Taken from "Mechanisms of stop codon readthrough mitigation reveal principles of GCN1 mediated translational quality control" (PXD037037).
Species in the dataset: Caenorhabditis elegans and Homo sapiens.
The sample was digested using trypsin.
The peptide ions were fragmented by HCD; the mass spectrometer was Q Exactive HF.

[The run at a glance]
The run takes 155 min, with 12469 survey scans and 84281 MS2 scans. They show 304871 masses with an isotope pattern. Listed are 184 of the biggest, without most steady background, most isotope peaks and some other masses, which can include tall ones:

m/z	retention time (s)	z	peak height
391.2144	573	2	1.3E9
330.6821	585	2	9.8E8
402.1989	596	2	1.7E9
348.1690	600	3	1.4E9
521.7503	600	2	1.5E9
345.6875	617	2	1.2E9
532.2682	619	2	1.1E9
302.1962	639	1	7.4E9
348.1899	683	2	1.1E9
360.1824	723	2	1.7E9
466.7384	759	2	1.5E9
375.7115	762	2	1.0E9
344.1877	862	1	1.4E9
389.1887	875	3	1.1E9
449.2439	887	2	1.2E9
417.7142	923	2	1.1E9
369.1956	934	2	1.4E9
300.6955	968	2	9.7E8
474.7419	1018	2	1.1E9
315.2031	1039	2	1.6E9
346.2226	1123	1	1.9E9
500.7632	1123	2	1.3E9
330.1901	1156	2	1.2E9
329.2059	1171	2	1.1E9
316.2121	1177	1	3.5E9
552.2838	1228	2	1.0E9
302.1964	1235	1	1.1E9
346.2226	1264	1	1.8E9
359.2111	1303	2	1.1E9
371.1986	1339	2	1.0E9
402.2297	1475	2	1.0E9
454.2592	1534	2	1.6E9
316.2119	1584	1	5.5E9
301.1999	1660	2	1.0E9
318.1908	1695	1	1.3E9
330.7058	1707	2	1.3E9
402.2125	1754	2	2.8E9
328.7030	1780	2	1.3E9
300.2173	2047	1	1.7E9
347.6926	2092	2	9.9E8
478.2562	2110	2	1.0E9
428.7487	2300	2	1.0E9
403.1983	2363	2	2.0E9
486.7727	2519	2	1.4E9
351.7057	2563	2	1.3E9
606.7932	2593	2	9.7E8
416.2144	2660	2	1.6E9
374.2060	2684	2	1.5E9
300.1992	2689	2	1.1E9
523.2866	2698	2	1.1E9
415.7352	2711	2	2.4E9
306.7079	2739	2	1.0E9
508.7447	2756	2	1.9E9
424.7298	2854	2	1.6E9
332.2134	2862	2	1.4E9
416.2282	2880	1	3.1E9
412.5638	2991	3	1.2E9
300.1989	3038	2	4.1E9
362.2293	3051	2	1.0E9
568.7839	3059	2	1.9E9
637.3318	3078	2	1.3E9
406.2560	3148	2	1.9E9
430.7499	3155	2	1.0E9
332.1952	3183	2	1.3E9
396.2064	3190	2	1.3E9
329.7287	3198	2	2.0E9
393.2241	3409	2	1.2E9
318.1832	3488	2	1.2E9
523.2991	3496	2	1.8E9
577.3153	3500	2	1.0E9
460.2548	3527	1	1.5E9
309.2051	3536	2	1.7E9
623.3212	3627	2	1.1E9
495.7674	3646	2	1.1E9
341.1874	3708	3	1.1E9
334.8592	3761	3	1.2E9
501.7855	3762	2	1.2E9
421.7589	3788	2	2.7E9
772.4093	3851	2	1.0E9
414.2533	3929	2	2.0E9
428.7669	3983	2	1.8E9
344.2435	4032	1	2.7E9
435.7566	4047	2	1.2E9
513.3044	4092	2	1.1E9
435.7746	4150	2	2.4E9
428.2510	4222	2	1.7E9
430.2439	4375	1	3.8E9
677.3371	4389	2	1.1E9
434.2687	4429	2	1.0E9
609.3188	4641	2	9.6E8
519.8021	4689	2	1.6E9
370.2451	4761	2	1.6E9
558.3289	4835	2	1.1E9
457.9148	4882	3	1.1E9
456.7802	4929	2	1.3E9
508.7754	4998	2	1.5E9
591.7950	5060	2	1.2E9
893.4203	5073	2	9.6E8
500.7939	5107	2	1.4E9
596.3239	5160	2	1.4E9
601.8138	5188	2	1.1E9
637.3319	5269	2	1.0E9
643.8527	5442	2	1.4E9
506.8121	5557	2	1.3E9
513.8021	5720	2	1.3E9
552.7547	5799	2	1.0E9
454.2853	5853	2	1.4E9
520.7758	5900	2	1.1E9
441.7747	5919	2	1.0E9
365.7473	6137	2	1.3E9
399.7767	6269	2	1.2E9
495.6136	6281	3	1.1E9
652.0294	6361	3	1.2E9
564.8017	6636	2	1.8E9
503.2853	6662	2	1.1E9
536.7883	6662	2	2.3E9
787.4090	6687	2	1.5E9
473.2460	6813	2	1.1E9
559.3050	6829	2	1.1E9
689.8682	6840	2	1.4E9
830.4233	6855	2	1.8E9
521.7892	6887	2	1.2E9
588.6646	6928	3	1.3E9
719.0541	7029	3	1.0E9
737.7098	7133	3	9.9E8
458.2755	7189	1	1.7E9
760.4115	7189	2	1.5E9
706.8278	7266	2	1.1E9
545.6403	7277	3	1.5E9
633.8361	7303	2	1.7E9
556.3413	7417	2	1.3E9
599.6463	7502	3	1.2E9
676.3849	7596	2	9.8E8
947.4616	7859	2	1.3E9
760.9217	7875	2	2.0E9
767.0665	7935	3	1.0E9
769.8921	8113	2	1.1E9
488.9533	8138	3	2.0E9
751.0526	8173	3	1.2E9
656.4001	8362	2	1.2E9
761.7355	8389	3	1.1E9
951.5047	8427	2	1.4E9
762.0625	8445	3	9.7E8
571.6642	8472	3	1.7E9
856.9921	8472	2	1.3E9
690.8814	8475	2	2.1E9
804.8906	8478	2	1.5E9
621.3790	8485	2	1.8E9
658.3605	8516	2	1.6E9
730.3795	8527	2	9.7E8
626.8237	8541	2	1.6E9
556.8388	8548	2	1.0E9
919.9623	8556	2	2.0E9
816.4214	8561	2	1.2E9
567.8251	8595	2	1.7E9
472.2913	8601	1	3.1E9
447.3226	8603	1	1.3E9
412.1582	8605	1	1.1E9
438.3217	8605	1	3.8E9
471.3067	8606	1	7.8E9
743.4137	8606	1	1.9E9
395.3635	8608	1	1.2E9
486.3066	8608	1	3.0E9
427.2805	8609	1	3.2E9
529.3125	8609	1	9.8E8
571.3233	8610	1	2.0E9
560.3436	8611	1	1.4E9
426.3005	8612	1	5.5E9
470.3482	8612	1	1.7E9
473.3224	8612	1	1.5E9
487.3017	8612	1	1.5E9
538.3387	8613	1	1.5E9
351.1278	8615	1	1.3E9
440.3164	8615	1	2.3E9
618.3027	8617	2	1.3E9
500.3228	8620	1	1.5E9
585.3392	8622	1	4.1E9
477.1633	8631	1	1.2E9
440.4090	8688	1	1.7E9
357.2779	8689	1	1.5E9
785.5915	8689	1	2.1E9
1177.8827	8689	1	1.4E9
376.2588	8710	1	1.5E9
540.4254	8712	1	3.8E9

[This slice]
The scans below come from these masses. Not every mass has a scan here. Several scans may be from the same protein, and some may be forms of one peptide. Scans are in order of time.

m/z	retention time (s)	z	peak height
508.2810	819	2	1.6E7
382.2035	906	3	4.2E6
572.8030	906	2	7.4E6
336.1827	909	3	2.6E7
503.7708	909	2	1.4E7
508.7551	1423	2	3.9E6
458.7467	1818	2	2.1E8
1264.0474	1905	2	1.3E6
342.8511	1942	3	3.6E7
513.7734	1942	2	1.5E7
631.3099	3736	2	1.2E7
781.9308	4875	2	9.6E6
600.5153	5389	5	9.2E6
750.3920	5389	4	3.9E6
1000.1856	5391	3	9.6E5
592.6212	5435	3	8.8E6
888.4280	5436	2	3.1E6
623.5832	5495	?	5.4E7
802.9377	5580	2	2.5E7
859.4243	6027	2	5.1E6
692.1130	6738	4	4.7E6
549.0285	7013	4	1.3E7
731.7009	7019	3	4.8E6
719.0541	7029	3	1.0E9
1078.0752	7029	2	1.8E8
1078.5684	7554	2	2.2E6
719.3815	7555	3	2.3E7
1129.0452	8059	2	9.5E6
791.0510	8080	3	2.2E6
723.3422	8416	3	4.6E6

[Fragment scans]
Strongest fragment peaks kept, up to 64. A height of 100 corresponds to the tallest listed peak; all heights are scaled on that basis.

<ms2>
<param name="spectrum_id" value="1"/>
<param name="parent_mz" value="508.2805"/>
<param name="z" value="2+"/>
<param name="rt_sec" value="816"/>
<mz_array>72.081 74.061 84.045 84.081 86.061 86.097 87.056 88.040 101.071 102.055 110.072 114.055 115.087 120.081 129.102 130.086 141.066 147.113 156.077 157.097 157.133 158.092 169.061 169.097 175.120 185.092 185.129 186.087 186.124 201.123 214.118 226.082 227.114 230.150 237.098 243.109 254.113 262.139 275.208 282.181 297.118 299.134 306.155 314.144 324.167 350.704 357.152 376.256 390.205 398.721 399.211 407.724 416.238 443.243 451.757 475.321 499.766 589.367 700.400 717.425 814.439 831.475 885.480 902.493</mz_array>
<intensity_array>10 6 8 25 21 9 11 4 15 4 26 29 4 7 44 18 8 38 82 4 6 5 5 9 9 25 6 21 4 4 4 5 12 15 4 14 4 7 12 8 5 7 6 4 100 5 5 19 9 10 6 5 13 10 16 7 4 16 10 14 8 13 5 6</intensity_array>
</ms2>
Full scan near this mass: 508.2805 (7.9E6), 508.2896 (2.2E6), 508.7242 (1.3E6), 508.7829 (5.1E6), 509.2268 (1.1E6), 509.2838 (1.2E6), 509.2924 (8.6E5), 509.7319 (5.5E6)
Identified fragments: 147.11 (y1) | 275.21 (y2) | 376.26 (y3) | 475.32 (y4) | 589.37 (y5) | 717.43 (y6) | 831.48 (y7) | 416.24 (y7^2) | 451.76 (y8^2) | 114.06 (b1) | 185.09 (b2) | 299.13 (b3) | 129.10 (y1-H2O) | 130.09 (y1-NH3) | 700.40 (y6-NH3) | 350.70 (y6-NH3^2) | 814.44 (y7-NH3) | 407.72 (y7-NH3^2) | 885.48 (y8-NH3) | 443.24 (y8-NH3^2) | 86.06 (a1) | 157.10 (a2) | 499.77 (precursor-NH3^2) | 314.14 (int ANQ) | 357.15 (int NQN) | 72.08 (V immonium) | 74.06 (T immonium) | 84.05 (Q-NH3 immonium) | 84.08 (K-NH3 immonium) | 87.06 (N immonium) | 101.07 (Q immonium)
Call: [+42.0106]-AANQNVTKK
Conf.: 99%
Source protein: Small ribosomal subunit protein uS3 (rps-3, P48152)

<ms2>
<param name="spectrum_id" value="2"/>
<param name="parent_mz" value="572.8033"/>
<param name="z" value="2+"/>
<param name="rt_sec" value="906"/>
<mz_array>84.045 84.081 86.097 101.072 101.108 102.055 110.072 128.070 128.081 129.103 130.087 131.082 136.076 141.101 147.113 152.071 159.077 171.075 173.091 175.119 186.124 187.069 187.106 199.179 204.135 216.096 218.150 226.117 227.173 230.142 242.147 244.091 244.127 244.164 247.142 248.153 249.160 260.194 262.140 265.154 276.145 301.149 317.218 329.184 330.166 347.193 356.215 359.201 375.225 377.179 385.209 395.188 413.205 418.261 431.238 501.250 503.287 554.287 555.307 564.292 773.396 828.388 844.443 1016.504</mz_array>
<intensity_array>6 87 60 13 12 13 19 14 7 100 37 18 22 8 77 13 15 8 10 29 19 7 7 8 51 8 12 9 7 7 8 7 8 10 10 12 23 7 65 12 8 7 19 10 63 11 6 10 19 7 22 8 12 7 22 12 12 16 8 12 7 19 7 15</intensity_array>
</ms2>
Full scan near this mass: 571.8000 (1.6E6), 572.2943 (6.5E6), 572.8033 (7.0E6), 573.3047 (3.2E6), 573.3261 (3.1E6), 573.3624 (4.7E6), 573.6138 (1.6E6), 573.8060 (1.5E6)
Identified fragments: 147.11 (y1) | 204.14 (y2) | 317.22 (y3) | 503.29 (y5) | 844.44 (y9) | 1016.50 (y11) | 186.12 (b2) | 301.15 (b3) | 828.39 (b9) | 129.10 (y1-H2O) | 130.09 (y1-NH3) | 187.11 (y2-NH3) | 101.11 (a1) | 564.29 (precursor-NH3^2) | 84.05 (E-H2O immonium) | 84.08 (K-NH3 immonium) | 86.10 (L/I immonium) | 101.07 (Q immonium) | 102.06 (E immonium)
Call: KGDAAQAGELGK
Conf.: 99%
Source protein: Polypeptide N-acetylgalactosaminyltransferase 5 (gly-5, Q95ZJ1)

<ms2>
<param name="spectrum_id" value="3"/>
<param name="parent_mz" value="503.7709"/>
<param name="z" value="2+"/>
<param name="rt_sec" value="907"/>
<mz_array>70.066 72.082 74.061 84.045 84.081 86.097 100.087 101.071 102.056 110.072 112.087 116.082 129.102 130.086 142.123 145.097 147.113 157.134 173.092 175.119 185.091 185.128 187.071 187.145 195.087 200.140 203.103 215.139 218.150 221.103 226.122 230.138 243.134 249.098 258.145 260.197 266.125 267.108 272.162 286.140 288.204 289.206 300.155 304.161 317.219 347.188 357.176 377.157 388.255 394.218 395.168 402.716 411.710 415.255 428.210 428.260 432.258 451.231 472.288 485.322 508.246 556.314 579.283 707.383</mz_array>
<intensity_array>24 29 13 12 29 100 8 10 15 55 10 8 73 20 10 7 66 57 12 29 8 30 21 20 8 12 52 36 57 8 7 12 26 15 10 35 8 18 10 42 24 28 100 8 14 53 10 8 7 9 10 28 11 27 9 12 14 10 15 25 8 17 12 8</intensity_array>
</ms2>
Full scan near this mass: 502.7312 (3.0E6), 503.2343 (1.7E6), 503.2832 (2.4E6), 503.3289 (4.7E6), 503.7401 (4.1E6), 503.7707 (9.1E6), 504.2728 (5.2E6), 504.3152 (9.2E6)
Identified fragments: 203.10 (y2) | 300.16 (y3) | 556.31 (y6) | 347.19 (y7^2) | 411.71 (y8^2) | 185.13 (b2) | 451.23 (b4) | 508.25 (b5) | 579.28 (b6) | 707.38 (b7) | 402.72 (b8^2) | 185.09 (y2-H2O) | 157.13 (a2) | 266.13 (int HGA) | 394.22 (int HGAK) | 395.17 (int EHGA) | 70.07 (P immonium) | 84.05 (E-H2O immonium) | 84.08 (K-NH3 immonium) | 86.10 (L/I immonium) | 102.06 (E immonium) | 110.07 (H immonium)
Call: AIEHGAKPPS
Conf.: 99%
Source protein: Polypeptide N-acetylgalactosaminyltransferase 5 (gly-5, Q95ZJ1)

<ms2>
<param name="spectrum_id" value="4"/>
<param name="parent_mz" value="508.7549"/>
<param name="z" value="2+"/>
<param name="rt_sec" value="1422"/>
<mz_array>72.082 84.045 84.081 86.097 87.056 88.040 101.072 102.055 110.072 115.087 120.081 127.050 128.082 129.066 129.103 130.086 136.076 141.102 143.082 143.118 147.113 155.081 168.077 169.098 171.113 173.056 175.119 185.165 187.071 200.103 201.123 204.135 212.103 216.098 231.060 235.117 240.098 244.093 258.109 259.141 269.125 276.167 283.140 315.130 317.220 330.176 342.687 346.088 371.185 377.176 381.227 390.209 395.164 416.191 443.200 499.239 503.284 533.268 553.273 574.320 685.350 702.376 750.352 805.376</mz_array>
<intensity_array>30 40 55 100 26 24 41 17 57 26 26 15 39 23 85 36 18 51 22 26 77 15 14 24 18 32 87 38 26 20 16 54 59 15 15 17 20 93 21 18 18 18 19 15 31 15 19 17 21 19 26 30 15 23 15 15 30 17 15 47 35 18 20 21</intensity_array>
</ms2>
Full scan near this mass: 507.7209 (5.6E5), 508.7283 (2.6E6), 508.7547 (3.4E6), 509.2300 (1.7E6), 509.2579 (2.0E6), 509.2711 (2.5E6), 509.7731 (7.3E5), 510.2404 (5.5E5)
Compared with scan 2, the neutral mass is about 128.10 Da lighter. The peaks in common include that scan's y1, y2, y3 and y5. Shifted by that mass: that scan's b3 to 173.06 (b2 here).
Identified fragments: 147.11 (y1) | 204.14 (y2) | 317.22 (y3) | 503.28 (y5) | 574.32 (y6) | 702.38 (y7) | 173.06 (b2) | 244.09 (b3) | 315.13 (b4) | 129.10 (y1-H2O) | 130.09 (y1-NH3) | 685.35 (y7-NH3) | 342.69 (y7-H2O^2) | 216.10 (a3) | 258.11 (int DAA) | 84.05 (E-H2O immonium) | 84.08 (K-NH3 immonium) | 86.10 (L/I immonium) | 88.04 (D immonium) | 101.07 (Q immonium) | 102.06 (E immonium)
Call: GDAAQAGELGK
Conf.: 99%
Source protein: Polypeptide N-acetylgalactosaminyltransferase 5 (gly-5, Q95ZJ1)

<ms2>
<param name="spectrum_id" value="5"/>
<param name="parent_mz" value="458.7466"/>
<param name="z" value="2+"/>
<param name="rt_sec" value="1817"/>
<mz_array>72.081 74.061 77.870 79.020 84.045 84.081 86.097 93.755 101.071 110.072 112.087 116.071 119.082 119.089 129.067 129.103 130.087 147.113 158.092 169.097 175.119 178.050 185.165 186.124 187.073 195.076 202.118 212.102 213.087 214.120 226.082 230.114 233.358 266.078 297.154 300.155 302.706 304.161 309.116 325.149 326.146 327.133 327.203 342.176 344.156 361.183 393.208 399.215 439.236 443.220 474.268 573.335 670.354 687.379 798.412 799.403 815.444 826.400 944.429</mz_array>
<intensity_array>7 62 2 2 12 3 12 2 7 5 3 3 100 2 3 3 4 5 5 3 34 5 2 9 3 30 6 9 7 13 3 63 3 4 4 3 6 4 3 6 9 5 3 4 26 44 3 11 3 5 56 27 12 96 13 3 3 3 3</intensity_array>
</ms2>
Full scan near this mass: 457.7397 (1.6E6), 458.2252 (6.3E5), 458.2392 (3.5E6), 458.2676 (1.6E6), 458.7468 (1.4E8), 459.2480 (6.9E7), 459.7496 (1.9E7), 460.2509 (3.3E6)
Identified fragments: 175.12 (y1) | 304.16 (y2) | 361.18 (y3) | 474.27 (y4) | 573.34 (y5) | 687.38 (y6) | 815.44 (y7) | 230.11 (b2) | 344.16 (b3) | 443.22 (b4) | 158.09 (y1-NH3) | 670.35 (y6-NH3) | 798.41 (y7-NH3) | 399.22 (y7-H2O^2) | 212.10 (b2-H2O) | 213.09 (b2-NH3) | 326.15 (b3-H2O) | 327.13 (b3-NH3) | 74.06 (a1) | 202.12 (a2) | 186.12 (int NV-CO) | 187.07 (int GE) | 214.12 (int NV) | 300.16 (int LGE) | 327.20 (int NVL) | 342.18 (int QNV) | 72.08 (V immonium) | 84.05 (E-H2O immonium) | 86.10 (L/I immonium) | 101.07 (Q immonium) | 112.09 (R-NH3 immonium)
Call: TQNVLGER
Conf.: 99%
Source protein: Small ribosomal subunit protein uS3 (rps-3, P48152)

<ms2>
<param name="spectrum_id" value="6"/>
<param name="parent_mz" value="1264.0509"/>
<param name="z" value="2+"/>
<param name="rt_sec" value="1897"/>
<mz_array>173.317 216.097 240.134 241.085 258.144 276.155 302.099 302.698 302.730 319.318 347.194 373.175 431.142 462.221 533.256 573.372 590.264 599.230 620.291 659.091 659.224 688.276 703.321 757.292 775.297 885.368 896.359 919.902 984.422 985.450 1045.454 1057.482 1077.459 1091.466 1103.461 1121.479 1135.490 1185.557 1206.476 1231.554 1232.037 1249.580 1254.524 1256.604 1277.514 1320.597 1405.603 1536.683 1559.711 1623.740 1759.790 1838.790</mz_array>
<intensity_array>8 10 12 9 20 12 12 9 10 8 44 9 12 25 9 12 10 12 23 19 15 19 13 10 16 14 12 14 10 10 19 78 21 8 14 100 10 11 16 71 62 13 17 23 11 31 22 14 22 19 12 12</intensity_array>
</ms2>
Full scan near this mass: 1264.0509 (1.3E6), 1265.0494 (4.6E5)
Identified fragments: 276.16 (y2) | 347.19 (y3) | 462.22 (y4) | 533.26 (y5) | 620.29 (y6) | 896.36 (y8) | 1121.48 (y10) | 1249.58 (y11) | 1320.60 (y12) | 1536.68 (y14) | 1623.74 (y15) | 1838.79 (y17) | 919.90 (y17^2) | 984.42 (y18^2) | 1077.46 (y20^2) | 258.14 (b3) | 373.18 (b4) | 688.28 (b7) | 775.30 (b8) | 1091.47 (b11) | 1206.48 (b12) | 1277.51 (b13) | 1405.60 (b14) | 703.32 (b14^2) | 1759.79 (b17) | 1057.48 (y10-CH4SO) | 1103.46 (y10-H2O) | 1231.55 (y11-H2O) | 1256.60 (y12-CH4SO) | 1559.71 (y15-CH4SO) | 1045.45 (y20-CH4SO^2) | 240.13 (b3-H2O) | 757.29 (b8-H2O) | 885.37 (b9-H2O) | 1254.52 (precursor-H2O^2) | 216.10 (int SQ) | 302.10 (int DGE) | 431.14 (int DGEE)
Call: ASVDGEESQSTDAKPQEM[+15.9949]SADAEK selected as M+1
Conf.: 95%
Source protein: CSD domain-containing protein (cey-2, P91306)

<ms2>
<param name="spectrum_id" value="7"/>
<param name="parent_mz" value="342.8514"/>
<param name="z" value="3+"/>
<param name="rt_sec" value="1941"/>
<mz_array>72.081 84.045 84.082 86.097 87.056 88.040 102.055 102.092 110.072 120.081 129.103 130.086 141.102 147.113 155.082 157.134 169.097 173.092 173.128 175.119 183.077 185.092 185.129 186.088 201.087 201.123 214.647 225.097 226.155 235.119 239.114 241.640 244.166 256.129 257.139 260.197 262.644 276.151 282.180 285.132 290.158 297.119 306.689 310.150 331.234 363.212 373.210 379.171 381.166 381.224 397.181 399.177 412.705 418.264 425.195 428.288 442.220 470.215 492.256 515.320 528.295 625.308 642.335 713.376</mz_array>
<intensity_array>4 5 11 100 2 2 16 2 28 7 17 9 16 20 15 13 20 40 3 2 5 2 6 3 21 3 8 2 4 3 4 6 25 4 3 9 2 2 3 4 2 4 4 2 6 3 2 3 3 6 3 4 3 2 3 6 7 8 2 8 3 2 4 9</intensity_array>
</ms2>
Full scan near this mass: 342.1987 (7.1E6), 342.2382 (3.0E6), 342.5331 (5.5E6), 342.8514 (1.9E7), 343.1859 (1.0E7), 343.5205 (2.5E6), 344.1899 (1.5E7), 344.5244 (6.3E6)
Identified fragments: 147.11 (y1) | 244.17 (y2) | 381.22 (y3) | 528.30 (y4) | 642.34 (y5) | 713.38 (y6) | 185.13 (b2) | 129.10 (y1-H2O) | 130.09 (y1-NH3) | 226.16 (y2-H2O) | 363.21 (y3-H2O) | 625.31 (y5-NH3) | 412.71 (y7-H2O^2) | 157.13 (a2) | 173.09 (int AE-CO) | 183.08 (int AE-H2O) | 186.09 (int AN) | 201.09 (int AE) | 235.12 (int HP) | 399.18 (int NFH) | 470.22 (int ANFH) | 84.05 (E-H2O immonium) | 84.08 (K-NH3 immonium) | 86.10 (L/I immonium) | 87.06 (N immonium) | 102.06 (E immonium) | 110.07 (H immonium) | 120.08 (F immonium)
Call: IAEANFHPK
Conf.: 99%
Source protein: Polypeptide N-acetylgalactosaminyltransferase 5 (gly-5, Q95ZJ1)

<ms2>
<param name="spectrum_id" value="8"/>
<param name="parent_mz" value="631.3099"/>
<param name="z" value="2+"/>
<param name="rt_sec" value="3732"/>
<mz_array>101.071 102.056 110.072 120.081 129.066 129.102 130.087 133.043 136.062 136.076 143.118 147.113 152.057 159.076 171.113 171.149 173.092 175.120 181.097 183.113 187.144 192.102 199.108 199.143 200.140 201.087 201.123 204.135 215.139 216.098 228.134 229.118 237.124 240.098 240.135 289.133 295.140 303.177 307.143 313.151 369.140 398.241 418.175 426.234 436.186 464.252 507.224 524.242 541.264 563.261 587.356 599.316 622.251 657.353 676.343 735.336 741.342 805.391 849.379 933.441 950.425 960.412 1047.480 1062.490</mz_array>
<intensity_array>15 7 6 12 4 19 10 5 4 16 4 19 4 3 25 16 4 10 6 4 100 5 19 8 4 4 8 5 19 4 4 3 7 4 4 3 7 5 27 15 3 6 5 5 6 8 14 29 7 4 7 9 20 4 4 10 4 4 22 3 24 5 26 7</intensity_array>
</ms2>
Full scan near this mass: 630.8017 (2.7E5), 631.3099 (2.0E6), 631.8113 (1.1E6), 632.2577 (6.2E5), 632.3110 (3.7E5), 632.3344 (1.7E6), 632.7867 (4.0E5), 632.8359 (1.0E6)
Identified fragments: 147.11 (y1) | 307.14 (y2) | 436.19 (y3) | 507.22 (y4) | 622.25 (y5) | 735.34 (y6) | 849.38 (y7) | 950.43 (y8) | 1047.48 (y9) | 524.24 (y9^2) | 215.14 (b2) | 129.10 (y1-H2O) | 130.09 (y1-NH3) | 289.13 (y2-H2O) | 418.18 (y3-H2O) | 187.14 (a2) | 171.11 (int PT-CO) | 173.09 (int AE-CO) | 181.10 (int PT-H2O) | 199.11 (int PT) | 200.14 (int NI-CO) | 201.09 (int AE) | 201.12 (int ID-CO) | 216.10 (int TN) | 228.13 (int NI) | 229.12 (int ID) | 295.14 (int PTN-H2O) | 313.15 (int PTN) | 426.23 (int LPTN) | 541.26 (int PTNID) | 102.06 (E immonium) | 133.04 (C(cam) immonium)
Call: TLPTNIDAEC[+57.0215]K
Conf.: 99%
Source protein: Polypeptide N-acetylgalactosaminyltransferase 5 (gly-5, Q95ZJ1)

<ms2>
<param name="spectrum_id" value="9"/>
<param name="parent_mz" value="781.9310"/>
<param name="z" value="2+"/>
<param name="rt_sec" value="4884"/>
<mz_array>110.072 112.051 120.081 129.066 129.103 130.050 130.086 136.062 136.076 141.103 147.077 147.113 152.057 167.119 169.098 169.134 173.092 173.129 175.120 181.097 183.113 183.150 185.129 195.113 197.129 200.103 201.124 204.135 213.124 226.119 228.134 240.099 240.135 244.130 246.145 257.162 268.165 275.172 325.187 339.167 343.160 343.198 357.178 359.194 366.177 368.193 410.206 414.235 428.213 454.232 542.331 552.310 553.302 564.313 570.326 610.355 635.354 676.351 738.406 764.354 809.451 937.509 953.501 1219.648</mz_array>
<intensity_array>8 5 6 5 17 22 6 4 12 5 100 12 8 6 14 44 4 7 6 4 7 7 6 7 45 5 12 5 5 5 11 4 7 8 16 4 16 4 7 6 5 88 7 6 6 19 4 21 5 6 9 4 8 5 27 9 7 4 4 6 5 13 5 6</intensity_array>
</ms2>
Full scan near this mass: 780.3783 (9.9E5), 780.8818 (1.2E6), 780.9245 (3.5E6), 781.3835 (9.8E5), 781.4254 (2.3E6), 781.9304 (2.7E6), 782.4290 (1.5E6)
Identified fragments: 147.08 (y1) | 246.15 (y2) | 414.24 (y4) | 244.13 (b2) | 343.20 (b3) | 570.33 (b5) | 809.45 (b8) | 937.51 (b9) | 129.07 (y1-H2O) | 130.05 (y1-NH3) | 228.13 (y2-H2O) | 226.12 (b2-H2O) | 325.19 (b3-H2O) | 454.23 (b4-NH3) | 552.31 (b5-H2O) | 553.30 (b5-NH3) | 542.33 (a5) | 141.10 (int PA-CO) | 169.10 (int PA) | 169.13 (int VP-CO) | 185.13 (int P[+15.9949]V-CO) | 197.13 (int VP) | 200.10 (int AQ) | 213.12 (int P[+15.9949]V) | 240.14 (int PAA) | 268.17 (int VPA) | 343.16 (int DVQ) | 368.19 (int PAAQ)
Call: KDVQVPAAQP[+15.9949]VAPVQ
Conf.: 65%
Source protein: Small ribosomal subunit protein uS3 (rps-3, P48152), if the peptide is right

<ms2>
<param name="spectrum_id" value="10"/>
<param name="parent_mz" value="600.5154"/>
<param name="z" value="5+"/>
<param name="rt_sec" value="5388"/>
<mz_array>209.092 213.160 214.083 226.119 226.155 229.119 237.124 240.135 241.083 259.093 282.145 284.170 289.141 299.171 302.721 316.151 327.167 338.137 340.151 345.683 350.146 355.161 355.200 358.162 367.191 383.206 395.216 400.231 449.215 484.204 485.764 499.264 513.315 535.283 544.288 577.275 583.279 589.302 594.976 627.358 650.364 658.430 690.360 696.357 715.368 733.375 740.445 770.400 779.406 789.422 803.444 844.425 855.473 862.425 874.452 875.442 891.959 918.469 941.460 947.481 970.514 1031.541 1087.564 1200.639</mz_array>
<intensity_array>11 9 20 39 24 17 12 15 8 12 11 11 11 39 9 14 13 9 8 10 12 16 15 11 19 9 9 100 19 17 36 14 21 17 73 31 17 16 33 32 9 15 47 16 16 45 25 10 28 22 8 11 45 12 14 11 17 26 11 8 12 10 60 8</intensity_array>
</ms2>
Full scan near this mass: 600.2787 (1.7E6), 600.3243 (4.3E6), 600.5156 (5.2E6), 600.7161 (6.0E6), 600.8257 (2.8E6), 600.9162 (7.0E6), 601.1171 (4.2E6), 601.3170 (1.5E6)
Identified fragments: 284.17 (y2) | 499.26 (y4) | 733.38 (y6) | 367.19 (y6^2) | 862.43 (y7) | 1087.56 (y9) | 1200.64 (y10) | 650.36 (y11^2) | 779.41 (y13^2) | 891.96 (y15^2) | 594.98 (y15^3) | 299.17 (b3) | 875.44 (b8) | 715.37 (y6-H2O) | 770.40 (y13-H2O^2) | 282.15 (b3-NH3) | 316.15 (b6-NH3^2) | 970.51 (b9-H2O) | 485.76 (b9-H2O^2) | 947.48 (b17-H2O^2) | 340.15 (int EEV-H2O) | 350.15 (int PDH) | 355.16 (int EPQ) | 355.20 (int PKE) | 358.16 (int EEV) | 449.22 (int PDHV) | 484.20 (int EPQE) | 577.28 (int PDHVQ) | 690.36 (int PDHVQI) | 696.36 (int PQEEVL)
Call: NALPDHVQIVEPQEEVLPKEPHSQHK
Conf.: 90%
Source protein: Small ribosomal subunit protein uS3 (rps-3, P48152)

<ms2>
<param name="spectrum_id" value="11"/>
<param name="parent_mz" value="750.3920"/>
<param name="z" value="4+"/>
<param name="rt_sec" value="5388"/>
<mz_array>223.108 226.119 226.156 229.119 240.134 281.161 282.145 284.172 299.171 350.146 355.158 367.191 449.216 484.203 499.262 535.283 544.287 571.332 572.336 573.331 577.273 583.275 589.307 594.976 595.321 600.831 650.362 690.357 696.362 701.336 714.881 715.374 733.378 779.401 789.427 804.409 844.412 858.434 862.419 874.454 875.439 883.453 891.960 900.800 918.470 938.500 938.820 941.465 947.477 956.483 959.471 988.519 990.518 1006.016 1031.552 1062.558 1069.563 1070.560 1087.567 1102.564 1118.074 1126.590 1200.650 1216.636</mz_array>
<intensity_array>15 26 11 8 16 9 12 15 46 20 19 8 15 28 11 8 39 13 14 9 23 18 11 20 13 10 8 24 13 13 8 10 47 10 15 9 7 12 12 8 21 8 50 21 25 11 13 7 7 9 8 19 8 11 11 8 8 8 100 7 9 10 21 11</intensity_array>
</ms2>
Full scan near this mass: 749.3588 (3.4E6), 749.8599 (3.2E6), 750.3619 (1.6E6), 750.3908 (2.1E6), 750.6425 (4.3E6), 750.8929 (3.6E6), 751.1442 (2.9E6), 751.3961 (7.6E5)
Same neutral mass as scan 10, at another charge and at about the same time. The peaks in common include scan 10's y6^2, y7, y9, y10, y11^2, y13^2, y15^2 and y15^3.
Identified fragments: 284.17 (y2) | 499.26 (y4) | 733.38 (y6) | 367.19 (y6^2) | 862.42 (y7) | 990.52 (y8) | 1087.57 (y9) | 544.29 (y9^2) | 1200.65 (y10) | 600.83 (y10^2) | 650.36 (y11^2) | 714.88 (y12^2) | 779.40 (y13^2) | 891.96 (y15^2) | 594.98 (y15^3) | 1006.02 (y17^2) | 1062.56 (y18^2) | 1126.59 (y19^2) | 900.80 (y23^3) | 938.50 (y24^3) | 299.17 (b3) | 875.44 (b8) | 988.52 (b9) | 1216.64 (b11) | 956.48 (b17^2) | 844.41 (y7-H2O) | 883.45 (y15-NH3^2) | 1118.07 (y19-NH3^2) | 281.16 (b3-H2O) | 282.15 (b3-NH3) | 1070.56 (b10-NH3) | 226.12 (int PQ) | 226.16 (int PK) | 229.12 (int VE) | 350.15 (int PDH) | 449.22 (int PDHV) | 484.20 (int EPQE) | 577.27 (int PDHVQ) | 583.28 (int PQEEV) | 589.31 (int PKEPH) | 690.36 (int PDHVQI) | 696.36 (int PQEEVL)
Call: NALPDHVQIVEPQEEVLPKEPHSQHK
Conf.: 99%
Source protein: Small ribosomal subunit protein uS3 (rps-3, P48152)

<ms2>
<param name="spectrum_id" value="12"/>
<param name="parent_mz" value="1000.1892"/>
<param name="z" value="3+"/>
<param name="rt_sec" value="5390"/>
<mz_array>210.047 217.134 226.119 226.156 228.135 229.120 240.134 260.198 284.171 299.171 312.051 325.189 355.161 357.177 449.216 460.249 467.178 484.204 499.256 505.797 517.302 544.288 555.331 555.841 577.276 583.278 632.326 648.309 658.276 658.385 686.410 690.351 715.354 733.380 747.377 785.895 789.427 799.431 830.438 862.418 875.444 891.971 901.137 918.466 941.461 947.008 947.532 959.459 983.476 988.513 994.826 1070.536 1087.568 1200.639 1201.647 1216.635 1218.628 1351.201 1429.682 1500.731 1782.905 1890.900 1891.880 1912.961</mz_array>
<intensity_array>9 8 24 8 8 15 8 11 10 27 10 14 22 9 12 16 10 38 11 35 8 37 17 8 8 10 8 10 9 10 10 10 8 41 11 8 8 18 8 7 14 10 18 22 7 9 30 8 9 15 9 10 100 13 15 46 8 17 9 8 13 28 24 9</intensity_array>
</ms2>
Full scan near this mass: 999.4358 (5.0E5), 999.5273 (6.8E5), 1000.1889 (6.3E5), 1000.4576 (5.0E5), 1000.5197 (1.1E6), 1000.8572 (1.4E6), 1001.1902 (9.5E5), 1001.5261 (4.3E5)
The same neutral mass as scan 10, at another charge and at about the same time. Recurring here: that scan's b3, b8, y2, y4, y6, y7, y10 and y15^2.
Identified fragments: 284.17 (y2) | 499.26 (y4) | 733.38 (y6) | 862.42 (y7) | 1200.64 (y10) | 1782.91 (y15) | 891.97 (y15^2) | 299.17 (b3) | 648.31 (b6) | 747.38 (b7) | 875.44 (b8) | 988.51 (b9) | 1087.57 (b10) | 544.29 (b10^2) | 1216.64 (b11) | 785.90 (b14^2) | 715.35 (y6-H2O) | 1070.54 (y9-NH3) | 355.16 (int EPQ) | 449.22 (int PDHV) | 484.20 (int EPQE) | 577.28 (int PDHVQ) | 690.35 (int PDHVQI) | 1201.65 (y10 M+1)
Call: NALPDHVQIVEPQEEVLPKEPHSQHK
Conf.: 99%
Source protein: Small ribosomal subunit protein uS3 (rps-3, P48152)

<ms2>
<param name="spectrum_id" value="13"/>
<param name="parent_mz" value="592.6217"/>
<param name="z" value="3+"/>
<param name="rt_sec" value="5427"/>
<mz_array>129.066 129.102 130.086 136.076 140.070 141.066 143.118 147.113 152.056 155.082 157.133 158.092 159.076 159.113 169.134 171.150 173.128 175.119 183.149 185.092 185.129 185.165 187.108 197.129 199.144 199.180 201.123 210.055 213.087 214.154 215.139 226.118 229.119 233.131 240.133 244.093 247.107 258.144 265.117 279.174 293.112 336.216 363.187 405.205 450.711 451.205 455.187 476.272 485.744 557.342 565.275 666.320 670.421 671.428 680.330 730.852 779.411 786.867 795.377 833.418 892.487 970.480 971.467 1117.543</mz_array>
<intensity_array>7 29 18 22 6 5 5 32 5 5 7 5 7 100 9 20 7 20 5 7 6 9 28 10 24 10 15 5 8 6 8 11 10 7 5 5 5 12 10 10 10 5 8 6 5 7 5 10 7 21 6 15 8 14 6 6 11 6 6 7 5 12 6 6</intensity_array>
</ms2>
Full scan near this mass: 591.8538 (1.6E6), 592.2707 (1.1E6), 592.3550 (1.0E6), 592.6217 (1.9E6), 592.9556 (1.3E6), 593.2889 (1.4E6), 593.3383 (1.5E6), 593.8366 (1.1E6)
Identified fragments: 147.11 (y1) | 363.19 (y3) | 476.27 (y4) | 833.42 (y7) | 970.48 (y8) | 485.74 (y8^2) | 1117.54 (y9) | 680.33 (y12^2) | 730.85 (y13^2) | 795.38 (y14^2) | 187.11 (b2) | 129.10 (y1-H2O) | 130.09 (y1-NH3) | 258.14 (y2-H2O) | 786.87 (y14-NH3^2) | 159.11 (a2)
Call: SVETGNAFHEIDLSEK
Conf.: 99%
Source protein: UPF0587 protein F46B6.12 (F46B6.12, Q9BI88)

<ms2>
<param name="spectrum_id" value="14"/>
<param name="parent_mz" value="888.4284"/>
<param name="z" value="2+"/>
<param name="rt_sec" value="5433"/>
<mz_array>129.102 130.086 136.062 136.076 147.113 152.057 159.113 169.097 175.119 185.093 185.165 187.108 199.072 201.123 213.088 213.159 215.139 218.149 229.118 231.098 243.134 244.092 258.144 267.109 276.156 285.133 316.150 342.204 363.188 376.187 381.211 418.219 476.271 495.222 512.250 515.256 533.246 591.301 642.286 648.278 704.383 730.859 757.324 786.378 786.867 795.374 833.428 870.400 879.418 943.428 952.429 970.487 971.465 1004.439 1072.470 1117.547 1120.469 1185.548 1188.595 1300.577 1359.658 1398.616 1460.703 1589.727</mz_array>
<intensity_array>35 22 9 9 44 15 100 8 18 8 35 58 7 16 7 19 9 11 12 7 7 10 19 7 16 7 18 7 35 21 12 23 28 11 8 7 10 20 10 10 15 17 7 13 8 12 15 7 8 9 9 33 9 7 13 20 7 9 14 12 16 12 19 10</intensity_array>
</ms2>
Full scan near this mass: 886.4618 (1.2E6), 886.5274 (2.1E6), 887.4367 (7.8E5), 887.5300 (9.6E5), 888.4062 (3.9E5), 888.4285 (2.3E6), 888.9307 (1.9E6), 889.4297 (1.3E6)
Same neutral mass as scan 13, at another charge and at about the same time. Shared peaks include scan 13's y1, y3, y4, y7, y8, y9, y13^2 and y14^2.
Identified fragments: 147.11 (y1) | 276.16 (y2) | 363.19 (y3) | 476.27 (y4) | 591.30 (y5) | 704.38 (y6) | 833.43 (y7) | 970.49 (y8) | 1117.55 (y9) | 1188.60 (y10) | 1359.66 (y12) | 1460.70 (y13) | 730.86 (y13^2) | 1589.73 (y14) | 795.37 (y14^2) | 187.11 (b2) | 316.15 (b3) | 943.43 (b9) | 1072.47 (b10) | 1185.55 (b11) | 1300.58 (b12) | 129.10 (y1-H2O) | 130.09 (y1-NH3) | 258.14 (y2-H2O) | 786.38 (y14-H2O^2) | 786.87 (y14-NH3^2) | 169.10 (b2-H2O) | 642.29 (b12-NH3^2) | 159.11 (a2) | 879.42 (precursor-H2O^2) | 201.12 (int LS) | 213.09 (int ET-H2O) | 215.14 (int EI-CO) | 229.12 (int VE) | 231.10 (int ET) | 243.13 (int EI) | 267.11 (int HE) | 285.13 (int FH) | 342.20 (int IDL) | 495.22 (int HEID)
Call: SVETGNAFHEIDLSEK
Conf.: 99%
Source protein: UPF0587 protein F46B6.12 (F46B6.12, Q9BI88)

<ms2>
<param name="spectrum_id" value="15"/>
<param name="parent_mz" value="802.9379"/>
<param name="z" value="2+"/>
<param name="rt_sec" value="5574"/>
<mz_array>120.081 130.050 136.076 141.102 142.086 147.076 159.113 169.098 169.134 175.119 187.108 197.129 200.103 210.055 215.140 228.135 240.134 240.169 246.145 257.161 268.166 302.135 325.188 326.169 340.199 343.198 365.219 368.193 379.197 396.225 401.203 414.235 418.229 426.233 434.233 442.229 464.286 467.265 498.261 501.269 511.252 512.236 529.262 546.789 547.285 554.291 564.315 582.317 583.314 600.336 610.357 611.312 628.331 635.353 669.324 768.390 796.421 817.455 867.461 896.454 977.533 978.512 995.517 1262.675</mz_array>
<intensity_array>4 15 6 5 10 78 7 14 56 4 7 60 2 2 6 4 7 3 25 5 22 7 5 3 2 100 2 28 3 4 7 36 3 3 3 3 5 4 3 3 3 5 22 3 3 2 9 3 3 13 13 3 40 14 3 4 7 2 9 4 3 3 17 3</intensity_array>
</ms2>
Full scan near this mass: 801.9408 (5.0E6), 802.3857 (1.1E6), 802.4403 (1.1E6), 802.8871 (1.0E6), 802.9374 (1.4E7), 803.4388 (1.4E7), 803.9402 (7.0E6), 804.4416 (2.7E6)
Identified fragments: 147.08 (y1) | 246.15 (y2) | 343.20 (y3) | 414.24 (y4) | 610.36 (y6) | 977.53 (y10) | 302.14 (b2) | 401.20 (b3) | 529.26 (b4) | 628.33 (b5) | 796.42 (b7) | 867.46 (b8) | 434.23 (b8^2) | 995.52 (b9) | 498.26 (b9^2) | 546.79 (b10^2) | 1262.68 (b12) | 130.05 (y1-NH3) | 228.14 (y2-H2O) | 325.19 (y3-H2O) | 326.17 (y3-NH3) | 396.23 (y4-H2O) | 511.25 (b4-H2O) | 512.24 (b4-NH3) | 159.11 (a1) | 501.27 (a4) | 600.34 (a5) | 141.10 (int PA-CO) | 169.10 (int PA) | 169.13 (int VP-CO) | 197.13 (int VP) | 200.10 (int AQ) | 240.13 (int PAA) | 268.17 (int VPA) | 365.22 (int PVAP) | 368.19 (int PAAQ) | 442.23 (int DVQV) | 464.29 (int PVAPV) | 564.32 (int PAAQPV)
Call: K[+58.0055]DVQVPAAQPVAPVQ
Conf.: 75%
Source protein: Small ribosomal subunit protein uS3 (rps-3, P48152), if the peptide is right

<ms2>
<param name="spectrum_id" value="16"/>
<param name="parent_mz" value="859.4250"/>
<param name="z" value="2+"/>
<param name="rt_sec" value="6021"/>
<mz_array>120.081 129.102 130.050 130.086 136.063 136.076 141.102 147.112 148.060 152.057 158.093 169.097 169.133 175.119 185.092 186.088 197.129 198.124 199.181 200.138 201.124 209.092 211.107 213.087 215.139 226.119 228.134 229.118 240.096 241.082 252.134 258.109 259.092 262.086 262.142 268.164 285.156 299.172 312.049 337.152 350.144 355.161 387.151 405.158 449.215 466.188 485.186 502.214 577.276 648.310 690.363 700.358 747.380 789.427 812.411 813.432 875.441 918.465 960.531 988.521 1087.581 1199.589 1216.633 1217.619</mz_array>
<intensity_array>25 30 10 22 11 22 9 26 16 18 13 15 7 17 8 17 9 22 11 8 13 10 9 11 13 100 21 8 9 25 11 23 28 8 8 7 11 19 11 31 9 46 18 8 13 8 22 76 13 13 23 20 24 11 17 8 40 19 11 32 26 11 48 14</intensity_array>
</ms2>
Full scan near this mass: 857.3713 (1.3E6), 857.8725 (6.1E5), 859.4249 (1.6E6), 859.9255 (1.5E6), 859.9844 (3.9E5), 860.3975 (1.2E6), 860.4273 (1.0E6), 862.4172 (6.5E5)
Against scan 11, the neutral mass is about 1280.70 Da lighter. The peaks in common include scan 11's b3, b8, b9 and b11.
Identified fragments: 148.06 (y1) | 405.16 (y3) | 502.21 (y4) | 186.09 (b2) | 299.17 (b3) | 648.31 (b6) | 747.38 (b7) | 875.44 (b8) | 988.52 (b9) | 1087.58 (b10) | 1216.63 (b11) | 130.05 (y1-H2O) | 259.09 (y2-H2O) | 387.15 (y3-H2O) | 485.19 (y4-NH3) | 158.09 (a2) | 960.53 (a9) | 337.15 (int EPQ-H2O) | 350.14 (int PDH) | 355.16 (int EPQ) | 449.22 (int PDHV) | 577.28 (int PDHVQ)
Call: NALPDHVQIVEPQEE
Conf.: 99%
Source protein: Small ribosomal subunit protein uS3 (rps-3, P48152)

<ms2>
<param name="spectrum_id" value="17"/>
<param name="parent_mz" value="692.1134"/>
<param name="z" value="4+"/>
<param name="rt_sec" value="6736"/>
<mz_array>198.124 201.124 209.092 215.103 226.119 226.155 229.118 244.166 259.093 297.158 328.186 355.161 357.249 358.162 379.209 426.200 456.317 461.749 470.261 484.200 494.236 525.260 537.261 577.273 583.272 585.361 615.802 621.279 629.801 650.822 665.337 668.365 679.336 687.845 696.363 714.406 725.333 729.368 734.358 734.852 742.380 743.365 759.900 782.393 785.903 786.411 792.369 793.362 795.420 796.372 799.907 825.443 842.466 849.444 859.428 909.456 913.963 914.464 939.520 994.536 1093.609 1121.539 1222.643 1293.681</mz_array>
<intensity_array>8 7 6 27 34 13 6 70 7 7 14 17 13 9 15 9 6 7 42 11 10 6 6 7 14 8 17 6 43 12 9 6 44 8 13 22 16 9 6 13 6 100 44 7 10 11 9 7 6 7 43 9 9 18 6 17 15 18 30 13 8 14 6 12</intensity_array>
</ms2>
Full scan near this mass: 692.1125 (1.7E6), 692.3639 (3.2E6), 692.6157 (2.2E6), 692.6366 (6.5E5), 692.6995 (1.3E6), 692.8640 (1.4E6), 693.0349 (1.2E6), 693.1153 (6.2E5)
Identified fragments: 244.17 (y2) | 357.25 (y3) | 456.32 (y4) | 585.36 (y5) | 714.41 (y6) | 842.47 (y7) | 939.52 (y8) | 470.26 (y8^2) | 725.33 (b7) | 796.37 (b8) | 909.46 (b9) | 1121.54 (b11) | 629.80 (b12^2) | 679.34 (b13^2) | 743.37 (b14^2) | 799.91 (b15^2) | 849.44 (b16^2) | 913.96 (b17^2) | 226.16 (y2-H2O) | 825.44 (y7-NH3) | 461.75 (y8-NH3^2) | 734.36 (b14-H2O^2) | 734.85 (b14-NH3^2) | 198.12 (int PQ-CO) | 201.12 (int VE-CO) | 226.12 (int PQ) | 229.12 (int VE) | 259.09 (int EE) | 355.16 (int EPQ) | 358.16 (int EEV) | 577.27 (int PDHVQ) | 583.27 (int PQEEV) | 914.46 (b17^2 M+1)
Call: GQN[+0.9840]GPRNALPDHVQIVEPQEEVLPK
Conf.: 70%
Other contenders: GQNGPRN[+0.9840]ALPDHVQIVEPQEEVLPK (confidence 20%); GQ[+0.9840]NGPRNALPDHVQIVEPQEEVLPK (confidence 5%)
Source protein: Small ribosomal subunit protein uS3 (rps-3, P48152)

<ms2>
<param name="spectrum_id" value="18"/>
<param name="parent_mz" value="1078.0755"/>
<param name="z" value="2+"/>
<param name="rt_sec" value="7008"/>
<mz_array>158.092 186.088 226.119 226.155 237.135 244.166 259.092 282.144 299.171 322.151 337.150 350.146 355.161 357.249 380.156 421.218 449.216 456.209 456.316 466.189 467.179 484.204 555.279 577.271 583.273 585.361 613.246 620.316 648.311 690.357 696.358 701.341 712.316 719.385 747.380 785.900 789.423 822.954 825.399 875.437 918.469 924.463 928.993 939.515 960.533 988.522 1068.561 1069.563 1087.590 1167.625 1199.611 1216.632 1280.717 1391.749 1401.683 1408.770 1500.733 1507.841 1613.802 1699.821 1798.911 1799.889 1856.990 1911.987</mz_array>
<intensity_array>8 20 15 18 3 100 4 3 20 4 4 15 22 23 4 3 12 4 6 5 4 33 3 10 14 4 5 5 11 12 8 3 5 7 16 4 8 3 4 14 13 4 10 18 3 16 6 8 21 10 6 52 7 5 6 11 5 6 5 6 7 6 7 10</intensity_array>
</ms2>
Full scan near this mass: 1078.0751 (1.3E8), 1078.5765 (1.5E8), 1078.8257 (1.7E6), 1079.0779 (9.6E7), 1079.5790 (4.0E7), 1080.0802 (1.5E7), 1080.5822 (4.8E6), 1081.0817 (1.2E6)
Compared with scan 16, this peptide measures about 437.30 Da heavier. The peaks in common include that scan's b2, b3, b6, b7, b8, b9, b10 and b11. Moved by the same mass: scan 16's y1 to 585.36 (y5 here), y4 to 939.52 (y8 here).
Identified fragments: 244.17 (y2) | 357.25 (y3) | 456.32 (y4) | 585.36 (y5) | 939.52 (y8) | 1068.56 (y9) | 1167.63 (y10) | 1280.72 (y11) | 1408.77 (y12) | 1507.84 (y13) | 822.95 (y14^2) | 1856.99 (y16) | 928.99 (y16^2) | 186.09 (b2) | 299.17 (b3) | 648.31 (b6) | 747.38 (b7) | 875.44 (b8) | 988.52 (b9) | 1087.59 (b10) | 1216.63 (b11) | 785.90 (b14^2) | 1699.82 (b15) | 1798.91 (b16) | 1911.99 (b17) | 226.16 (y2-H2O) | 1391.75 (y12-NH3) | 282.14 (b3-NH3) | 1199.61 (b11-NH3) | 158.09 (a2) | 620.32 (a6) | 719.39 (a7) | 960.53 (a9) | 1069.56 (precursor-NH3^2) | 226.12 (int PQ) | 237.14 (int HV) | 259.09 (int EE) | 337.15 (int EPQ-H2O) | 350.15 (int PDH) | 355.16 (int EPQ) | 449.22 (int PDHV) | 484.20 (int EPQE) | 577.27 (int PDHVQ) | 583.27 (int PQEEV) | 690.36 (int PDHVQI) | 696.36 (int PQEEVL)
Call: NALPDHVQIVEPQEEVLPK
Conf.: 99%
Source protein: Small ribosomal subunit protein uS3 (rps-3, P48152)

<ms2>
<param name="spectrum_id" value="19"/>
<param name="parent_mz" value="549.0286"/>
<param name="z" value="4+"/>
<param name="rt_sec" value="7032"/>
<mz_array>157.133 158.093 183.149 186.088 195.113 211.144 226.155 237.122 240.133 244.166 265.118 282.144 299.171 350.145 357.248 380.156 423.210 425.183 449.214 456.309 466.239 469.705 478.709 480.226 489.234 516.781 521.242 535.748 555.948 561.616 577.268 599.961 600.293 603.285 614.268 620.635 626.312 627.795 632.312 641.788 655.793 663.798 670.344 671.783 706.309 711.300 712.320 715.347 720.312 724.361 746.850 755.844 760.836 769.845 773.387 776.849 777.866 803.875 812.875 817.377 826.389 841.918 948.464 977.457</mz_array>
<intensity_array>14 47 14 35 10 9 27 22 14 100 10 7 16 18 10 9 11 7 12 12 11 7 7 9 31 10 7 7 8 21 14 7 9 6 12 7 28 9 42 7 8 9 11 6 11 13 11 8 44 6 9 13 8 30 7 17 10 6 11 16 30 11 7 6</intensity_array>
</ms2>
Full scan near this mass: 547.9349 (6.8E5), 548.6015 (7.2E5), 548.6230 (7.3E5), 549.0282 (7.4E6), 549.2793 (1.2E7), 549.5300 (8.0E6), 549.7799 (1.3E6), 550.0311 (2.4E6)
Against scan 18, the neutral mass is about 37.95 Da heavier. Recurring here: scan 18's b2, b3, y2 and y3. Shifted by that mass, divided by the ion's charge: that scan's y8 to 977.46, y14^2 to 841.92.
Identified fragments: 244.17 (y2) | 357.25 (y3) | 977.46 (y8) | 489.23 (y8^2) | 603.29 (y10^2) | 773.39 (y13^2) | 841.92 (y14^2) | 561.62 (y14^3) | 599.96 (y15^3) | 632.31 (y16^3) | 186.09 (b2) | 299.17 (b3) | 226.16 (y2-H2O) | 480.23 (y8-H2O^2) | 715.35 (y12-NH3^2) | 282.14 (b3-NH3) | 158.09 (a2) | 350.15 (int PDH) | 449.21 (int PDHV) | 577.27 (int PDHVQ) | 600.29 (y15^3 M+1)
Call: NALPDHVQIVEPQEEVLPK plus a calcium ion in place of two protons (+37.947 Da), site not determined
Conf.: 90%
Source protein: Small ribosomal subunit protein uS3 (rps-3, P48152)

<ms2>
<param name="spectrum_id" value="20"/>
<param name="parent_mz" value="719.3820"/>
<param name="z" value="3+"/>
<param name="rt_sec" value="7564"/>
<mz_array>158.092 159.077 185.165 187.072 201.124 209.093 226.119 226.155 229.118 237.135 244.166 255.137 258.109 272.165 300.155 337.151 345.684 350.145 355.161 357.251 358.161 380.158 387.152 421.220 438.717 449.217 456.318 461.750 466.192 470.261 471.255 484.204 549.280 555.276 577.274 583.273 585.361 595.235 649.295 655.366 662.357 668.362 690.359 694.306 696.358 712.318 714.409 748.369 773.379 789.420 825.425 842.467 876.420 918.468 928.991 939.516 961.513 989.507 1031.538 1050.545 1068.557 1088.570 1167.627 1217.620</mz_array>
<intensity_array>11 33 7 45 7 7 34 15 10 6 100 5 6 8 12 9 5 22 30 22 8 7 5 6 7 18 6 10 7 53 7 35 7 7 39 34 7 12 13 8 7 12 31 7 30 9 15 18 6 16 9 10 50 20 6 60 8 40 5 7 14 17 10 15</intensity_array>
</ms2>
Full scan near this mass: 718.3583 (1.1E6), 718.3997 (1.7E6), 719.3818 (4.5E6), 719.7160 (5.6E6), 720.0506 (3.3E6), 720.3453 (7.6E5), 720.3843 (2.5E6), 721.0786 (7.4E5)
Compared with scan 18, this peptide measures about 0.99 Da heavier. The peaks in common include scan 18's y2, y3, y4, y5, y8, y9, y10 and y16^2. Moved by the same mass: that scan's b2 to 187.07, b3 to 300.16, b6 to 649.30, b7 to 748.37, b8 to 876.42.
Identified fragments: 244.17 (y2) | 357.25 (y3) | 456.32 (y4) | 585.36 (y5) | 714.41 (y6) | 842.47 (y7) | 939.52 (y8) | 470.26 (y8^2) | 1068.56 (y9) | 1167.63 (y10) | 928.99 (y16^2) | 187.07 (b2) | 300.16 (b3) | 649.30 (b6) | 748.37 (b7) | 876.42 (b8) | 438.72 (b8^2) | 989.51 (b9) | 1088.57 (b10) | 1217.62 (b11) | 226.16 (y2-H2O) | 461.75 (y8-NH3^2) | 1050.55 (y9-H2O) | 159.08 (a2) | 961.51 (a9) | 201.12 (int VE-CO) | 226.12 (int PQ) | 229.12 (int VE) | 237.14 (int HV) | 258.11 (int QE) | 337.15 (int EPQ-H2O) | 350.15 (int PDH) | 355.16 (int EPQ) | 358.16 (int EEV) | 387.15 (int QEE) | 449.22 (int PDHV) | 484.20 (int EPQE) | 577.27 (int PDHVQ) | 583.27 (int PQEEV) | 690.36 (int PDHVQI) | 696.36 (int PQEEVL)
Call: N[+0.9840]ALPDHVQIVEPQEEVLPK
Conf.: 98%
Source protein: Small ribosomal subunit protein uS3 (rps-3, P48152)

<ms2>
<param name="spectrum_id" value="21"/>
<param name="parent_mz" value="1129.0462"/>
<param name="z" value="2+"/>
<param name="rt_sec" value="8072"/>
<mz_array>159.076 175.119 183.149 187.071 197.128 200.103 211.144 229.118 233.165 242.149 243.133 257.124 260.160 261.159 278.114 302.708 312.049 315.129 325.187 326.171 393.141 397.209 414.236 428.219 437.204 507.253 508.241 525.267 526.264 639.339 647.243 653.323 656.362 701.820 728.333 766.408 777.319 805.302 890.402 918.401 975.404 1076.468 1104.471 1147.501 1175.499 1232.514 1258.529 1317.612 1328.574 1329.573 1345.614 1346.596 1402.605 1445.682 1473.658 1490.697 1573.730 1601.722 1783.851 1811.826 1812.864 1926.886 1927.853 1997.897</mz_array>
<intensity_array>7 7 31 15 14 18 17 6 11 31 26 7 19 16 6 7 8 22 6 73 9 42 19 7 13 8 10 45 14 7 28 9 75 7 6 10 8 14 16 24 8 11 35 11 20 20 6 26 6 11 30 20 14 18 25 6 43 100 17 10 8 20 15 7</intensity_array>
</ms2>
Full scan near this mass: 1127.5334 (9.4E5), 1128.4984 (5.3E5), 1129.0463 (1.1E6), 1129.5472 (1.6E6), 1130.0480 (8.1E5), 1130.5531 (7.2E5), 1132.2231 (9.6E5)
Identified fragments: -
Call: none found

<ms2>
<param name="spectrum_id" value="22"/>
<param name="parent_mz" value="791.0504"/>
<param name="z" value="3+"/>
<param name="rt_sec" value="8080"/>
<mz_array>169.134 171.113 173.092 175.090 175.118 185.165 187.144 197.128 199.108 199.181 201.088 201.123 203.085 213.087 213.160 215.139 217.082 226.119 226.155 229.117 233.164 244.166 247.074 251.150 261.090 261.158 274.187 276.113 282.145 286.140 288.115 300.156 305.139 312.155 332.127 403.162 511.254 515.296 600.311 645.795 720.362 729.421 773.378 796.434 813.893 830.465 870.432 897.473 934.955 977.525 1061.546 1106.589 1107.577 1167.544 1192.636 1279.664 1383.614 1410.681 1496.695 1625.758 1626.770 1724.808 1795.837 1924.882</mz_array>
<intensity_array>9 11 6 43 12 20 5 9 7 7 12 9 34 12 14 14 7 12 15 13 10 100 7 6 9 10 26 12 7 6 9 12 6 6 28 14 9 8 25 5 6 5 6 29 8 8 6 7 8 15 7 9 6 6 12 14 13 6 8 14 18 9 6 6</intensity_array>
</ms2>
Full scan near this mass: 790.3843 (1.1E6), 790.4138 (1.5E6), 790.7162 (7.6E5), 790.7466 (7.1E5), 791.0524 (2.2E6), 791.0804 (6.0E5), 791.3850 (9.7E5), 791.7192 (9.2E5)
Identified fragments: 244.17 (y2) | 515.30 (y4) | 729.42 (y6) | 830.47 (y7) | 977.53 (y8) | 1192.64 (y10) | 1279.66 (y11) | 1410.68 (y12) | 1626.77 (y14) | 813.89 (y14^2) | 870.43 (y15^2) | 934.96 (y16^2) | 203.09 (b2) | 332.13 (b3) | 403.16 (b4) | 226.16 (y2-H2O) | 175.09 (a2) | 282.15 (int EAV-H2O) | 300.16 (int EAV)
Call: AMEAVEISEMSSQFTTIRDPK selected as M+1
Conf.: 99%
Source protein: UPF0587 protein F46B6.12 (F46B6.12, Q9BI88)

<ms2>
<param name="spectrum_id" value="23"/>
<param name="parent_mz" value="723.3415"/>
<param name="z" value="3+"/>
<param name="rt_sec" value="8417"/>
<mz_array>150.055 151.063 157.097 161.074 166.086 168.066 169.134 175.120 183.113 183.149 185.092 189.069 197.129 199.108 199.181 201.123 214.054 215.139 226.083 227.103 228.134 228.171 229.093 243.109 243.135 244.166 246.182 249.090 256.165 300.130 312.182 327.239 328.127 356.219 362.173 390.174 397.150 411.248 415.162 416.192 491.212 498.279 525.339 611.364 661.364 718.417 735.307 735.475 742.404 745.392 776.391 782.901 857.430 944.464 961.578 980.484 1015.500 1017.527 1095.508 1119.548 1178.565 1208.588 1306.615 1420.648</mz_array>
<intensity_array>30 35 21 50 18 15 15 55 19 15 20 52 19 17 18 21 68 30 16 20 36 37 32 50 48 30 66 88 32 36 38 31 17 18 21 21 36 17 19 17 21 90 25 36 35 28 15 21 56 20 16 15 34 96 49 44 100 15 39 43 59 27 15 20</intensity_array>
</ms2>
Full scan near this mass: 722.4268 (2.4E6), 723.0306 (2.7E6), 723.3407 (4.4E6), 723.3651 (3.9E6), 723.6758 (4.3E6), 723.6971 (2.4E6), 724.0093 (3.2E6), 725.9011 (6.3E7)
Identified fragments: 175.12 (y1) | 312.18 (y2) | 411.25 (y3) | 498.28 (y4) | 611.36 (y5) | 742.40 (y6) | 857.43 (y7) | 944.46 (y8) | 1015.50 (y9) | 1178.57 (y10) | 1306.62 (y11) | 189.07 (b2) | 161.07 (a2) | 300.13 (int NNA)
Call: GMLNNAFNQYASDMISVHR
Conf.: 99%
Source protein: Polypeptide N-acetylgalactosaminyltransferase 5 (gly-5, Q95ZJ1)

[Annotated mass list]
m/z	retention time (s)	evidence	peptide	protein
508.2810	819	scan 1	[+42.0106]-AANQNVTKK	rps-3
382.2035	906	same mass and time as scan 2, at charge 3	KGDAAQAGELGK	gly-5
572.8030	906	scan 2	KGDAAQAGELGK	gly-5
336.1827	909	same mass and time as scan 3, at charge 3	AIEHGAKPPS	gly-5
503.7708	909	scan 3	AIEHGAKPPS	gly-5
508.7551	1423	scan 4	GDAAQAGELGK	gly-5
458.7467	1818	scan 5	TQNVLGER	rps-3
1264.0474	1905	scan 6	ASVDGEESQSTDAKPQEM[+15.9949]SADAEK selected as M+1	cey-2
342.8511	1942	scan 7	IAEANFHPK	gly-5
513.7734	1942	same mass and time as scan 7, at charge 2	IAEANFHPK	gly-5
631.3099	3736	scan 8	TLPTNIDAEC[+57.0215]K	gly-5
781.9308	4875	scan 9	KDVQVPAAQP[+15.9949]VAPVQ (uncertain)	rps-3, if the peptide is right
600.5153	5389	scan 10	NALPDHVQIVEPQEEVLPKEPHSQHK	rps-3
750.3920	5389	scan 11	NALPDHVQIVEPQEEVLPKEPHSQHK	rps-3
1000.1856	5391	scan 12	NALPDHVQIVEPQEEVLPKEPHSQHK	rps-3
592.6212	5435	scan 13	SVETGNAFHEIDLSEK	F46B6.12
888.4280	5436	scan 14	SVETGNAFHEIDLSEK	F46B6.12
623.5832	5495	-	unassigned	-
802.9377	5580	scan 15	K[+58.0055]DVQVPAAQPVAPVQ (uncertain)	rps-3, if the peptide is right
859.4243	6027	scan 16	NALPDHVQIVEPQEE	rps-3
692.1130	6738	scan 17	GQN[+0.9840]GPRNALPDHVQIVEPQEEVLPK (site uncertain)	rps-3
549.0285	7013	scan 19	NALPDHVQIVEPQEEVLPK and a calcium ion in place of two protons (+37.947 Da), position not fixed by the fragments	rps-3
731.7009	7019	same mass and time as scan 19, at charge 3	NALPDHVQIVEPQEEVLPK and a calcium ion in place of two protons (+37.947 Da), position not fixed by the fragments	rps-3
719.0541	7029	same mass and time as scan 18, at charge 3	NALPDHVQIVEPQEEVLPK	rps-3
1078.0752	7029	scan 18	NALPDHVQIVEPQEEVLPK	rps-3
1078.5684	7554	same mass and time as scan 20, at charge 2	N[+0.9840]ALPDHVQIVEPQEEVLPK	rps-3
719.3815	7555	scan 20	N[+0.9840]ALPDHVQIVEPQEEVLPK	rps-3
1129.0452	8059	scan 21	unassigned	-
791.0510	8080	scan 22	AMEAVEISEMSSQFTTIRDPK selected as M+1	F46B6.12
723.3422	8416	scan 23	GMLNNAFNQYASDMISVHR	gly-5

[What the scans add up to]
- Scans 1, 5, 10, 11, 12, 16, 17, 18, 19 and 20: 6 peptides of Small ribosomal subunit protein uS3 (rps-3, P48152). These scans cover residues 2-10, 57-64 and 198-229 of its 247 residues. Scans 9 and 15 may belong here too.
- Scans 2, 3, 4, 7, 8 and 23: 6 peptides of Polypeptide N-acetylgalactosaminyltransferase 5 (gly-5, Q95ZJ1). These scans cover residues 47-55, 106-117, 137-166 and 617-626 of its 626 residues.
- Scans 13, 14 and 22: 2 peptides of UPF0587 protein F46B6.12 (F46B6.12, Q9BI88). These scans cover residues 121-136 and 145-165 of its 167 residues.